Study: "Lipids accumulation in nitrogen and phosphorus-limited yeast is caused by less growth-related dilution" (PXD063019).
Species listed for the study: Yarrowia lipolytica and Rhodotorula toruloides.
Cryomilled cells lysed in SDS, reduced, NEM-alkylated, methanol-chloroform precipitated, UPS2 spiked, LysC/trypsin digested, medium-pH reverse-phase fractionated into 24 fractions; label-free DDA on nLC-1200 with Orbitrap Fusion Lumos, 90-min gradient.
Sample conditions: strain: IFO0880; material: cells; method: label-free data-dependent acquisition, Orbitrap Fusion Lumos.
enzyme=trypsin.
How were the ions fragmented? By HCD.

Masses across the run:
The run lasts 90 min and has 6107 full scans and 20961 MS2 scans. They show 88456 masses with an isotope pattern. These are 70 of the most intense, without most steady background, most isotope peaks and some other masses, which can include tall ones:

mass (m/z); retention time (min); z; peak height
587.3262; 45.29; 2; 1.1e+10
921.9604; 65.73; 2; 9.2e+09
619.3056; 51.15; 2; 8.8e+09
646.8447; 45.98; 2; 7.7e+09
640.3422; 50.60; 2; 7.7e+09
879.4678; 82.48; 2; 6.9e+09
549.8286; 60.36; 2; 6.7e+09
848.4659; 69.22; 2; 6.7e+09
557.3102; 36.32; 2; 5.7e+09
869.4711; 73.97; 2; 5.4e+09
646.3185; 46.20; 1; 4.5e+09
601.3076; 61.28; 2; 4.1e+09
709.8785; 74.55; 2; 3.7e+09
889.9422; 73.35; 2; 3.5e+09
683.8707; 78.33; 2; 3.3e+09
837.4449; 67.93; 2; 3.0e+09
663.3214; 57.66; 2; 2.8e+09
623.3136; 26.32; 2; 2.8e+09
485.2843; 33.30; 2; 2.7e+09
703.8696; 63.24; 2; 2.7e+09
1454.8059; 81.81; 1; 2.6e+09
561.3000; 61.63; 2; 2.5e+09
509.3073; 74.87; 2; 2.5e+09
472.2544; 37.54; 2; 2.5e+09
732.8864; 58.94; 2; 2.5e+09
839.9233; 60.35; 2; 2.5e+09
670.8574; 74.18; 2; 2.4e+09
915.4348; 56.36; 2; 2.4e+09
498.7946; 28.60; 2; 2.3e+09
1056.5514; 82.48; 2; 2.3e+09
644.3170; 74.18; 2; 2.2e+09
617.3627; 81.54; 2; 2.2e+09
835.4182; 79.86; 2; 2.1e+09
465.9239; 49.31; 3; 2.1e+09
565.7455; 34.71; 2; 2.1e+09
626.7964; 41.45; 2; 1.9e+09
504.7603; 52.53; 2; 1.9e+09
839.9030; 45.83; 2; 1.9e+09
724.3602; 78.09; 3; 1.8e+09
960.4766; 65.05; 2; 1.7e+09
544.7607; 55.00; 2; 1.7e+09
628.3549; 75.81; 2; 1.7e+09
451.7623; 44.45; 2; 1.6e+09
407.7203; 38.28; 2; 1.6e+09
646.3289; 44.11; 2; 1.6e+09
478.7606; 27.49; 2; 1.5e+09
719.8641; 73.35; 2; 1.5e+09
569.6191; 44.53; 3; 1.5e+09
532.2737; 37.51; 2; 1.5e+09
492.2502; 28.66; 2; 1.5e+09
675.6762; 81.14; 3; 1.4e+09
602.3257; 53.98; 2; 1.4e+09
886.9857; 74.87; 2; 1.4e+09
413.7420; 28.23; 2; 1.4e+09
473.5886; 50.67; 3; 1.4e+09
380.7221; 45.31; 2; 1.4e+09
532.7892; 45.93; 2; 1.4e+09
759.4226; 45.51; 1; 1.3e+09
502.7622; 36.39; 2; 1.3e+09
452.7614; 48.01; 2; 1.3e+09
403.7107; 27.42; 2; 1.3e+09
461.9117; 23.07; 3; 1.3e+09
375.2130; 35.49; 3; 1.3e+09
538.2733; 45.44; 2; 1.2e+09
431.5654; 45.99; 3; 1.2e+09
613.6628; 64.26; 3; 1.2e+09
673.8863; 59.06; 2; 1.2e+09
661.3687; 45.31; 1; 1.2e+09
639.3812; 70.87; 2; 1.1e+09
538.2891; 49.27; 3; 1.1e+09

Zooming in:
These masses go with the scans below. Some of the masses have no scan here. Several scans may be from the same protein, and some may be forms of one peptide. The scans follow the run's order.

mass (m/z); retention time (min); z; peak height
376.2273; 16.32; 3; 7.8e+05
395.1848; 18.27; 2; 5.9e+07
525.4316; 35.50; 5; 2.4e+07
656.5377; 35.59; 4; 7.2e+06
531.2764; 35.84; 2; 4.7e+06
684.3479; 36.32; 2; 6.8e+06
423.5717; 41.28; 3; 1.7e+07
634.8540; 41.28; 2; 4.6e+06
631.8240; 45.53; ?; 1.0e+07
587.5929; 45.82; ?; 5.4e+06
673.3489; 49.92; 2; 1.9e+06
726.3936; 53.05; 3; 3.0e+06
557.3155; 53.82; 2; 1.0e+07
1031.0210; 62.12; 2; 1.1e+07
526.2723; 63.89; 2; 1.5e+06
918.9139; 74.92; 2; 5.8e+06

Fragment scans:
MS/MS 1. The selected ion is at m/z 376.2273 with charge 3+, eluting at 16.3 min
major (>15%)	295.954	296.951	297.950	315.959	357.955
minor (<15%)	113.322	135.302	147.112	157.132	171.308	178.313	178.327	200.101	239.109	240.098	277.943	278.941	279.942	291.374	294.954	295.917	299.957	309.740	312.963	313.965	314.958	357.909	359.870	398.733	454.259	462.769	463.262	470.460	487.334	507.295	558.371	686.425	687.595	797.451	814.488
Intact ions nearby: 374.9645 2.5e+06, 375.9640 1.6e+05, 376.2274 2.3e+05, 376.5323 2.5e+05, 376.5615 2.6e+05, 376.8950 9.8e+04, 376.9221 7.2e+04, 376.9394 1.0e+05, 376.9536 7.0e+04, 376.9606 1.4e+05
Likeliest peptide: LAQQQAALRK
Chance of being right: 90%
Protein: Enhancer of polycomb-like protein (FGENESH: predicted gene_8.411, A0A0K3CJJ0)
Fragment ions: 147.11 [y1]; 157.13 [a2]; 463.26 [y8-NH3++]; 487.33 [y4]; 507.30 [y9++]; 558.37 [y5]; 686.43 [y6]; 814.49 [y7]

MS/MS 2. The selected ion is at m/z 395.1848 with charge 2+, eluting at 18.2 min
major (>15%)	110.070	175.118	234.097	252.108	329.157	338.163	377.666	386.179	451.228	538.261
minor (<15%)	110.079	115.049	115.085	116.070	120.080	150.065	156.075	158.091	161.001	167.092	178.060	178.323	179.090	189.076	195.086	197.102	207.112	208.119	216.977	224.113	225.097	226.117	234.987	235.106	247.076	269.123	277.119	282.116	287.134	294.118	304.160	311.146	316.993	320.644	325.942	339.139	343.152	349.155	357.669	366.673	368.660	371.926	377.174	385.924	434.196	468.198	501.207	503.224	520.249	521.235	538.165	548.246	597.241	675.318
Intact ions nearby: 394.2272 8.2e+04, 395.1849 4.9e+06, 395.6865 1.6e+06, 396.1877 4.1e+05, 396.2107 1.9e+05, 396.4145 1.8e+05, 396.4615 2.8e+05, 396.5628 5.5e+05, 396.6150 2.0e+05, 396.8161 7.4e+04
Likeliest peptide: unidentified

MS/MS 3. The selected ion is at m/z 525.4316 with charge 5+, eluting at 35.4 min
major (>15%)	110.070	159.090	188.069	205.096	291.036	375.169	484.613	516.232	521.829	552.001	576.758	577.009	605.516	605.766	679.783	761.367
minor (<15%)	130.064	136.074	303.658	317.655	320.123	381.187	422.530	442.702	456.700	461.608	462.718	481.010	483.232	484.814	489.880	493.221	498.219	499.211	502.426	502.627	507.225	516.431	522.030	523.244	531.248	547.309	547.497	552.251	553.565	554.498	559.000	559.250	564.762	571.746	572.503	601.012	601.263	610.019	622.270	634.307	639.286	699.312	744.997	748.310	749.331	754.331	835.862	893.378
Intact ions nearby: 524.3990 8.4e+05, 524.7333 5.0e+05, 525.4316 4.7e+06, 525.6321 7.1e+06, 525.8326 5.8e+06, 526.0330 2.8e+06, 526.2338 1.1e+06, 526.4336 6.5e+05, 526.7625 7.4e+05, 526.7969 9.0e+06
Likeliest peptide: DQRPHDYTETDHYPRPSHADW
Chance of being right: 99%
Protein: Chorismate synthase (FGENESH: predicted gene_5.249, A0A0K3CD71)
Fragment ions: 110.07 [imm(H)]; 136.07 [imm(Y)]; 159.09 [imm(W)]; 205.10 [y1]; 317.66 [b5++]; 320.12 [y2]; 375.17 [b6++]; 422.53 [y10+++]; 456.70 [b7++]; 483.23 [y8++]; 498.22 [b8-H2O++]; 499.21 [b12+++]; 502.43 [y20^5]; 502.63 [y20^5 isotope]; 507.23 [b8++]; 521.83 [precursor-H2O^5]; 522.03 [precursor-NH3^5]; 553.57 [b13+++]; 564.76 [y9++]; 571.75 [b9++]; 622.27 [b10++]; 634.31 [b5]; 679.78 [b11++]; 699.31 [b17+++]; 745.00 [b18+++]; 748.31 [b12++]; 749.33 [b6]

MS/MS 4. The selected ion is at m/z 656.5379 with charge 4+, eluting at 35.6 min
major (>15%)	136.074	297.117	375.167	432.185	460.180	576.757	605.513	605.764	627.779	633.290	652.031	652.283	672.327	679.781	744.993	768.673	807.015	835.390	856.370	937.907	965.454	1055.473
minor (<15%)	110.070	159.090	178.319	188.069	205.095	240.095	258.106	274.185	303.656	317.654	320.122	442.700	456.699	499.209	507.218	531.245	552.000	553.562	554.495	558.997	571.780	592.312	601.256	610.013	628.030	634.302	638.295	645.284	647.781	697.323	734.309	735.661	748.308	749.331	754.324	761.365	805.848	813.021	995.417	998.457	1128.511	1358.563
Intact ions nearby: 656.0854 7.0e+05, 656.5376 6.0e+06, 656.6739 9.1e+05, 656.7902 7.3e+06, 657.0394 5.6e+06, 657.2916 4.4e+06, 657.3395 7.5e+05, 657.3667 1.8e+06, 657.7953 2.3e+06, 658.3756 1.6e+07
The same neutral mass as scan 3, at another charge and at about the same time. The peaks in common include scan 3's b8++, b11++, b12++, b12+++, b13+++, b18+++, y1 and y2.
Likeliest peptide: DQRPHDYTETDHYPRPSHADW
Chance of being right: 99%
Protein: Chorismate synthase (FGENESH: predicted gene_5.249, A0A0K3CD71)
Fragment ions: 110.07 [imm(H)]; 136.07 [imm(Y)]; 159.09 [imm(W)]; 205.10 [y1]; 317.65 [b5++]; 320.12 [y2]; 375.17 [b6++]; 456.70 [b7++]; 499.21 [b12+++]; 507.22 [b8++]; 553.56 [b13+++]; 627.78 [y20++++]; 628.03 [y20++++ isotope]; 633.29 [y10++]; 634.30 [b5]; 652.03 [precursor-H2O++++]; 652.28 [precursor-NH3++++]; 679.78 [b11++]; 744.99 [b18+++]; 748.31 [b12++]; 749.33 [b6]; 768.67 [b19+++]; 805.85 [y13++]; 807.02 [b20+++]; 856.37 [y14++]; 937.91 [y15++]; 965.45 [y8]; 995.42 [y16++]; 1128.51 [y9]; 1358.56 [b11]

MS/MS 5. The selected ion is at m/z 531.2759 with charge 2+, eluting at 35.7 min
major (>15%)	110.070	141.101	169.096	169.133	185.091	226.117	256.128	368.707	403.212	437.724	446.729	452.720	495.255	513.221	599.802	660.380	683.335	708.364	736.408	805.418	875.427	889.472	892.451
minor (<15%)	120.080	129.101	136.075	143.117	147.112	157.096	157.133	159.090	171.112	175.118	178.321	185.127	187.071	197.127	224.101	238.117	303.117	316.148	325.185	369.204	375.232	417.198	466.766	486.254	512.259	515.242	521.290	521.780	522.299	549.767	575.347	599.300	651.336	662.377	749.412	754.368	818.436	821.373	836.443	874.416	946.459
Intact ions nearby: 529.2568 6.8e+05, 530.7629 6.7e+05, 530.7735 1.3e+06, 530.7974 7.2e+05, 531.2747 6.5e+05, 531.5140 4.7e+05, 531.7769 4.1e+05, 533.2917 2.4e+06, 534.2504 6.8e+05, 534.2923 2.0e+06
Likeliest peptide: APSPGEALYR as its M+1 isotope
Chance of being right: 99%
Protein: non-specific serine/threonine protein kinase (FGENESH: predicted gene_1.793, A0A0K3C8I6)
Fragment ions: 136.08 [imm(Y)]; 141.10 [a2]; 157.10 [internal PS-CO]; 157.13 [internal AL-CO]; 169.10 [b2]; 175.12 [y1]; 185.09 [internal PS]; 185.13 [internal AL]; 187.07 [internal GE]; 238.12 [b3-H2O]; 256.13 [b3]; 403.21 [y7++]; 437.72 [y8-H2O++]; 446.73 [y8++]; 486.25 [y9-H2O++]; 495.26 [y9++]; 522.30 [y4]; 651.34 [y5]; 708.36 [y6]; 805.42 [y7]; 875.43 [y8-NH3]; 892.45 [y8]

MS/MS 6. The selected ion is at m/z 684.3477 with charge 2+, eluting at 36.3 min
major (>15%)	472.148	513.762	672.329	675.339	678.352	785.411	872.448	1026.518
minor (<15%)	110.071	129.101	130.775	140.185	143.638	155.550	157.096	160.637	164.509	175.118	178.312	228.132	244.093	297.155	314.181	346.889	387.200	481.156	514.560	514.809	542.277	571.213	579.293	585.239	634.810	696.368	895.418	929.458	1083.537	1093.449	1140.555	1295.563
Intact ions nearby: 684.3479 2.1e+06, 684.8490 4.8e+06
Likeliest peptide: VGAGGPGSLPTSPDR
Chance of being right: 99%
Protein: non-specific serine/threonine protein kinase (FGENESH: predicted gene_1.793, A0A0K3C8I6)
Fragment ions: 129.10 [a2]; 157.10 [b2]; 175.12 [y1]; 228.13 [b3]; 387.20 [y3]; 513.76 [y10++]; 542.28 [y11++]; 634.81 [y14++]; 672.33 [y6]; 675.34 [precursor-H2O++]; 678.35 [b9-H2O]; 696.37 [b9]; 785.41 [y7]; 872.45 [y8]; 929.46 [y9]; 1026.52 [y10]; 1083.54 [y11]; 1140.56 [y12]

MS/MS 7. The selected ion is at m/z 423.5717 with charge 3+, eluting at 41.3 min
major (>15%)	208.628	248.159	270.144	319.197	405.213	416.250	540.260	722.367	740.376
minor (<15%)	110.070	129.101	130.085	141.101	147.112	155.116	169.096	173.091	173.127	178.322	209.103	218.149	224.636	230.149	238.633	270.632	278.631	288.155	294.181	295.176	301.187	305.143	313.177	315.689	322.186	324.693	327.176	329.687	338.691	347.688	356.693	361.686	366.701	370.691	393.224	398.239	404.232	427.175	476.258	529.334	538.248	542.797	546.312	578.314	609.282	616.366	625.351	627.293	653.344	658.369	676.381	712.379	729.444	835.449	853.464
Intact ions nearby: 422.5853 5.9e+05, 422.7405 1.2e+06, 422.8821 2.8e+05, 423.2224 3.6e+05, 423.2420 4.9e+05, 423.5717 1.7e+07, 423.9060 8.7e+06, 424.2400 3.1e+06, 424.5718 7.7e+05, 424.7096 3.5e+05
Likeliest peptide: LAHAM[+15.9949]LSIPATK
Chance of being right: 99%
Protein: Chorismate synthase (FGENESH: predicted gene_5.249, A0A0K3CD71)
Fragment ions: 110.07 [imm(H)]; 129.10 [y1-H2O]; 130.09 [y1-NH3]; 141.10 [internal PA-CO]; 147.11 [y1]; 169.10 [internal PA]; 173.09 [internal AT]; 208.63 [y4++]; 209.10 [internal AH]; 230.15 [y2-H2O]; 248.16 [y2]; 270.14 [internal PAT]; 270.63 [b5++]; 301.19 [y3-H2O]; 319.20 [y3]; 322.19 [b3]; 327.18 [b6++]; 361.69 [b7-H2O++]; 370.69 [b7++]; 393.22 [b4]; 398.24 [y4-H2O]; 416.25 [y4]; 427.18 [internal AHAM[+15.9949]]; 476.26 [b5-CH4SO]; 529.33 [y5]; 540.26 [b5]; 542.80 [y10++]; 546.31 [y11-CH4SO++]; 578.31 [y11++]; 616.37 [y6]; 625.35 [a6]; 653.34 [b6]; 676.38 [b7-CH4SO]; 712.38 [a7]; 722.37 [b7-H2O]; 729.44 [y7]; 740.38 [b7]; 835.45 [b8-H2O]; 853.46 [b8]

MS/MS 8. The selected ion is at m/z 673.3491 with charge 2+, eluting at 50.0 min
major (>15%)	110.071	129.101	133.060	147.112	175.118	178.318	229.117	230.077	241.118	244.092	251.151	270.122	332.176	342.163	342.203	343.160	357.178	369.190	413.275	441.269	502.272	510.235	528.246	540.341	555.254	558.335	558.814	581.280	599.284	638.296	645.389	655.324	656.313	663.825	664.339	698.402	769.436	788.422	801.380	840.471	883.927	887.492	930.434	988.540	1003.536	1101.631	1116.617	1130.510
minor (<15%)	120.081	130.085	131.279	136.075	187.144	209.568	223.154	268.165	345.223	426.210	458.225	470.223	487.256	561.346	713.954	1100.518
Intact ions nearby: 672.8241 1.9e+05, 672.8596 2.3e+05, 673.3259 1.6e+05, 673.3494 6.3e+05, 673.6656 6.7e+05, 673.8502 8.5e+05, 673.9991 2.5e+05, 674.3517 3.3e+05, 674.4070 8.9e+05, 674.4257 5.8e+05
Likeliest peptide: NDLYAAHALMVK
Chance of being right: 99%
Protein: Enhancer of polycomb-like protein (FGENESH: predicted gene_8.411, A0A0K3CJJ0)
Fragment ions: 110.07 [imm(H)]; 129.10 [y1-H2O]; 130.09 [y1-NH3]; 136.08 [imm(Y)]; 147.11 [y1]; 230.08 [b2]; 343.16 [b3]; 502.27 [y9++]; 558.81 [y10++]; 561.35 [y5]; 664.34 [precursor-H2O++]; 698.40 [y6]; 769.44 [y7]; 840.47 [y8]; 1003.54 [y9]; 1100.52 [b10]; 1116.62 [y10]
Further peaks fit a co-eluting peptide: DQITVTEVNVAR, charge 2, m/z 672.86; its peaks: 175.12 [y1]; 244.09 [b2]; 345.22 [y3]; 357.18 [b3]; 458.23 [b4]; 558.34 [y5]; 788.42 [y7]; 887.49 [y8]; 988.54 [y9]

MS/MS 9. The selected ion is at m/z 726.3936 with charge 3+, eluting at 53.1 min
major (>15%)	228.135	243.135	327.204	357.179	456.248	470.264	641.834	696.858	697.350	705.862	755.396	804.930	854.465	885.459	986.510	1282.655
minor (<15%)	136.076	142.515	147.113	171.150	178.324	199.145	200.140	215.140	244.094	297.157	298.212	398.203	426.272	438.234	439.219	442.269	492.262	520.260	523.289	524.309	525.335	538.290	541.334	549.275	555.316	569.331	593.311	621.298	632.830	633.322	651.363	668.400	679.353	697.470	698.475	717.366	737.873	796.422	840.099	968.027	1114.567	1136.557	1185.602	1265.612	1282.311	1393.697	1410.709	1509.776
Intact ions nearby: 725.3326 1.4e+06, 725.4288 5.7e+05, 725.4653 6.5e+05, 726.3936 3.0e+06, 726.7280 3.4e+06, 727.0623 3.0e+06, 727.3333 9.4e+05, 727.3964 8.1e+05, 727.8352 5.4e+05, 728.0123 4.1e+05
Likeliest peptide: IENLVVVQPAQTPHQYGGVK
Chance of being right: 99%
Protein: Creatinase/aminopeptidase (AAT19DRAFT_9594, A0A2T0A2N5)
Fragment ions: 136.08 [imm(Y)]; 147.11 [y1]; 171.15 [internal VV-CO]; 199.15 [internal VV]; 200.14 [internal NL-CO]; 215.14 [a2]; 228.14 [internal NL]; 243.14 [b2]; 244.09 [internal EN]; 297.16 [internal QPA]; 298.21 [internal VVV]; 327.20 [internal NLV]; 357.18 [b3]; 398.20 [internal PAQT]; 426.27 [internal NLVV]; 442.27 [a4]; 456.25 [internal ENLV]; 470.26 [b4]; 523.29 [y5]; 541.33 [a5]; 549.28 [y10-NH3++]; 569.33 [b5]; 593.31 [y11++]; 632.83 [y12-H2O++]; 633.32 [y12-NH3++]; 641.83 [y12++]; 668.40 [b6]; 696.86 [y13-H2O++]; 697.35 [y13-NH3++]; 705.86 [y13++]; 755.40 [y14++]; 796.42 [y15-NH3++]; 804.93 [y15++]; 854.47 [y16++]; 885.46 [y8]; 968.03 [y18++]; 986.51 [y9]; 1114.57 [y10]; 1185.60 [y11]; 1282.66 [y12]; 1393.70 [y13-NH3]; 1410.71 [y13]; 1509.78 [y14]

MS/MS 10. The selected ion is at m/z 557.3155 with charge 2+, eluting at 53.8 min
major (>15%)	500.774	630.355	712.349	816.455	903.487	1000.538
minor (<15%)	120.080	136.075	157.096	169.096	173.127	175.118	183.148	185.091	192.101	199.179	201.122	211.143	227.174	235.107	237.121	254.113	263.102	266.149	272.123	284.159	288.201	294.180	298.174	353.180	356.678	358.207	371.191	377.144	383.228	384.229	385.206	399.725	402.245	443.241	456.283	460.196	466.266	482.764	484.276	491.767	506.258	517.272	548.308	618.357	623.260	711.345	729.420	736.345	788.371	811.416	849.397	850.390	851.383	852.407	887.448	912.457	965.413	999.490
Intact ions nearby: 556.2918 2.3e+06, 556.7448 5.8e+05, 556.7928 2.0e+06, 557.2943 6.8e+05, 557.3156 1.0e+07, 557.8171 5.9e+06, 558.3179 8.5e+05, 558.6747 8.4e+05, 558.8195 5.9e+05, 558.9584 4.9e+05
Likeliest peptide: IPSSVIDNLR
Chance of being right: 99%
Protein: Proteophosphoglycan ppg4 (FGENESH: predicted gene_9.28, A0A0K3CNS6)
Fragment ions: 157.10 [internal PS-CO]; 175.12 [y1]; 183.15 [a2]; 185.09 [internal PS]; 211.14 [b2]; 254.11 [internal PSS-H2O]; 272.12 [internal PSS]; 288.20 [y2]; 298.17 [b3]; 371.19 [internal PSSV]; 385.21 [b4]; 399.73 [y7-H2O++]; 402.25 [y3]; 443.24 [y8-H2O++]; 456.28 [a5]; 466.27 [b5-H2O]; 484.28 [b5]; 491.77 [y9-H2O++]; 500.77 [y9++]; 517.27 [y4]; 548.31 [precursor-H2O++]; 630.36 [y5]; 729.42 [y6]; 816.46 [y7]; 903.49 [y8]; 1000.54 [y9]

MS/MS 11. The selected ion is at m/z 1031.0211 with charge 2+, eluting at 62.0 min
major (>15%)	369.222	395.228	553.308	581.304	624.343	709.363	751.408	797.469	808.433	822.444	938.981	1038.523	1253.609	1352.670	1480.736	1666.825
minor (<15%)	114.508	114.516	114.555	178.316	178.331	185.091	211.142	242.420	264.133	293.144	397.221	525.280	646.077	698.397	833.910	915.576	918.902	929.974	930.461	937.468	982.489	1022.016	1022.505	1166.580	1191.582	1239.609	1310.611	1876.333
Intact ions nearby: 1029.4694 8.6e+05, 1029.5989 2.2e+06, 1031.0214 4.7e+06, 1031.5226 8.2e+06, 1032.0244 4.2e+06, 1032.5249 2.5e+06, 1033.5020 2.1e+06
Likeliest peptide: PSPLWQVSQTDAPTPSPPR
Chance of being right: 99%
Protein: FGENESH: predicted gene_8.469 protein (FGENESH: predicted gene_8.469, A0A0K3CIG6)
Fragment ions: 185.09 [b2]; 211.14 [internal PL]; 264.13 [b3-H2O]; 369.22 [y3]; 395.23 [b4]; 397.22 [internal PLW]; 525.28 [internal PLWQ]; 553.31 [y5]; 581.30 [b5]; 709.36 [b6]; 751.41 [y7]; 808.43 [b7]; 822.44 [y8]; 833.91 [y15++]; 929.97 [y17-H2O++]; 930.46 [y17-NH3++]; 937.47 [y9]; 938.98 [y17++]; 982.49 [y18++]; 1022.02 [precursor-H2O++]; 1022.51 [precursor-NH3++]; 1038.52 [y10]; 1166.58 [y11]; 1239.61 [b11]; 1253.61 [y12]; 1352.67 [y13]; 1480.74 [y14]; 1666.83 [y15]

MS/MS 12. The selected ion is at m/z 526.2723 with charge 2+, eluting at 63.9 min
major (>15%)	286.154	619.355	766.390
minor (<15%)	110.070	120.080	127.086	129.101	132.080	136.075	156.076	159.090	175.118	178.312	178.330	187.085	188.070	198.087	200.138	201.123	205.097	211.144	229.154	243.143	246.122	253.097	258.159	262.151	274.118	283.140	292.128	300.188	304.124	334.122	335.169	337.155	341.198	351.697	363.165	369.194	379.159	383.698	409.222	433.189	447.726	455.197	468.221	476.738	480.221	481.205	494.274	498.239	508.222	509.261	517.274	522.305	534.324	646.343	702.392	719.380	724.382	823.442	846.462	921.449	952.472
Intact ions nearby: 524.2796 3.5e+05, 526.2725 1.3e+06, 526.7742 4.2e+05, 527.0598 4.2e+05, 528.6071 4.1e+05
Likeliest peptide: VWM[+15.9949]PLFSR
Chance of being right: 99%
Protein: Putative 50s ribosomal protein l19 (FGENESH: predicted gene_6.330, A0A0K3CG46)
Fragment ions: 120.08 [imm(F)]; 159.09 [imm(W)]; 175.12 [y1]; 211.14 [internal PL]; 258.16 [a2]; 262.15 [y2]; 286.15 [b2]; 334.12 [internal WM[+15.9949]]; 351.70 [y6-CH4SO++]; 369.19 [b3-CH4SO]; 383.70 [y6++]; 409.22 [y3]; 433.19 [b3]; 468.22 [y7-NH3++]; 476.74 [y7++]; 494.27 [precursor-CH4SO++]; 522.31 [y4]; 619.36 [y5]; 702.39 [y6-CH4SO]; 766.39 [y6]; 952.47 [y7]

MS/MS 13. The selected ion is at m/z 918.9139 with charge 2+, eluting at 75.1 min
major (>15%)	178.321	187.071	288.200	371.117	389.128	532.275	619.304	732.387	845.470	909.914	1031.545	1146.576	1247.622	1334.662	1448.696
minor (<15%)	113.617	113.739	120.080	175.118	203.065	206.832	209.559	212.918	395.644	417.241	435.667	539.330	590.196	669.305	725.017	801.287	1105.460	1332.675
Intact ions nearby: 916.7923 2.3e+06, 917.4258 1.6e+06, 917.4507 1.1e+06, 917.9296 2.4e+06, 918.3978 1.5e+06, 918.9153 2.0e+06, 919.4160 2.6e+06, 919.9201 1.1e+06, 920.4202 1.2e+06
Likeliest peptide: SDGENSTDWLLSDELR
Chance of being right: 99%
Protein: Proteophosphoglycan ppg4 (AAT19DRAFT_10915, A0A2S9ZYB9)
Fragment ions: 175.12 [y1]; 187.07 [internal GE]; 203.07 [b2]; 288.20 [y2]; 371.12 [b4-H2O]; 389.13 [b4]; 417.24 [y3]; 532.28 [y4]; 590.20 [b6]; 619.30 [y5]; 732.39 [y6]; 845.47 [y7]; 909.91 [precursor-H2O++]; 1031.55 [y8]; 1146.58 [y9]; 1247.62 [y10]; 1334.66 [y11]; 1448.70 [y12]

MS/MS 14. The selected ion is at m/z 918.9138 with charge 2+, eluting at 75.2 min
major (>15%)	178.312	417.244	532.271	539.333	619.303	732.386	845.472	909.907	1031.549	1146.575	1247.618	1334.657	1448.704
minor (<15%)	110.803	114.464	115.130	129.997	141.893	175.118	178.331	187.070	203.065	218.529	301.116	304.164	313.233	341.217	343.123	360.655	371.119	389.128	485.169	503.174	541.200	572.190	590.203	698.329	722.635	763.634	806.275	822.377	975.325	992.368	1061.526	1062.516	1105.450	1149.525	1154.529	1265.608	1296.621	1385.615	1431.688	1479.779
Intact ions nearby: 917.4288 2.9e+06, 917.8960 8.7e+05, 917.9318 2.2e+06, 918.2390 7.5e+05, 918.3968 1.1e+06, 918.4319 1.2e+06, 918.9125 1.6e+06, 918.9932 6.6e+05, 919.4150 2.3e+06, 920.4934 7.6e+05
The same precursor as scan 13 and at about the same time. Recurring here: scan 13's y5, y6, y7, y8, y9, y10, y11 and y12.
Likeliest peptide: SDGENSTDWLLSDELR
Chance of being right: 99%
Protein: Proteophosphoglycan ppg4 (AAT19DRAFT_10915, A0A2S9ZYB9)
Fragment ions: 175.12 [y1]; 187.07 [internal GE]; 203.07 [b2]; 371.12 [b4-H2O]; 389.13 [b4]; 417.24 [y3]; 503.17 [b5]; 532.27 [y4]; 572.19 [b6-H2O]; 590.20 [b6]; 619.30 [y5]; 732.39 [y6]; 806.28 [b8]; 845.47 [y7]; 909.91 [precursor-H2O++]; 975.33 [b9-NH3]; 992.37 [b9]; 1031.55 [y8]; 1105.45 [b10]; 1146.58 [y9]; 1247.62 [y10]; 1334.66 [y11]; 1448.70 [y12]

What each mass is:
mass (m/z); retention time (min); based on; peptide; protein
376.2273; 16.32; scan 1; LAQQQAALRK; Enhancer of polycomb-like protein (A0A0K3CJJ0)
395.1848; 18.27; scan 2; unknown; -
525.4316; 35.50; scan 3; DQRPHDYTETDHYPRPSHADW; Chorismate synthase (A0A0K3CD71)
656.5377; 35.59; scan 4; DQRPHDYTETDHYPRPSHADW; Chorismate synthase (A0A0K3CD71)
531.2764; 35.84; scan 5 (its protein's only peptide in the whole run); APSPGEALYR as its M+1 isotope; non-specific serine/threonine protein kinase (A0A0K3C8I6) (rests on one peptide)
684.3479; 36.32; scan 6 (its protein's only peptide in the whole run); VGAGGPGSLPTSPDR; non-specific serine/threonine protein kinase (A0A0K3C8I6) (rests on one peptide)
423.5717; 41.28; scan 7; LAHAM[+15.9949]LSIPATK; Chorismate synthase (A0A0K3CD71)
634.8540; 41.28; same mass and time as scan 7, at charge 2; LAHAM[+15.9949]LSIPATK; Chorismate synthase (A0A0K3CD71)
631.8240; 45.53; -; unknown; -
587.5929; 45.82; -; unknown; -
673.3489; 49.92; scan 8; NDLYAAHALMVK; Enhancer of polycomb-like protein (A0A0K3CJJ0)
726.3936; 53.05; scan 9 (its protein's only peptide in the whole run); IENLVVVQPAQTPHQYGGVK; Creatinase/aminopeptidase (A0A2T0A2N5) (rests on one peptide)
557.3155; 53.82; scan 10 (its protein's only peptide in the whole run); IPSSVIDNLR; Proteophosphoglycan ppg4 (A0A0K3CNS6) (rests on one peptide)
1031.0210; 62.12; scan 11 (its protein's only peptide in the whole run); PSPLWQVSQTDAPTPSPPR; FGENESH: predicted gene_8.469 protein (A0A0K3CIG6) (rests on one peptide)
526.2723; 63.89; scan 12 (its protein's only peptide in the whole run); VWM[+15.9949]PLFSR; Putative 50s ribosomal protein l19 (A0A0K3CG46) (rests on one peptide)
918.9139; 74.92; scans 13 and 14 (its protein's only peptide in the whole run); SDGENSTDWLLSDELR; Proteophosphoglycan ppg4 (A0A2S9ZYB9) (rests on one peptide)

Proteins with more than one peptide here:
- Scans 1 and 8: 2 peptides of Enhancer of polycomb-like protein (FGENESH: predicted gene_8.411, A0A0K3CJJ0). These scans cover residues 328-339 and 693-702 of its 949 residues.
- Scans 3, 4 and 7: 2 peptides of Chorismate synthase (FGENESH: predicted gene_5.249, A0A0K3CD71). These scans cover residues 87-107 and 246-257 of its 410 residues.
- Scans 5 and 6: 2 peptides of non-specific serine/threonine protein kinase (FGENESH: predicted gene_1.793, A0A0K3C8I6). These scans cover residues 645-659 and 661-670 of its 1069 residues.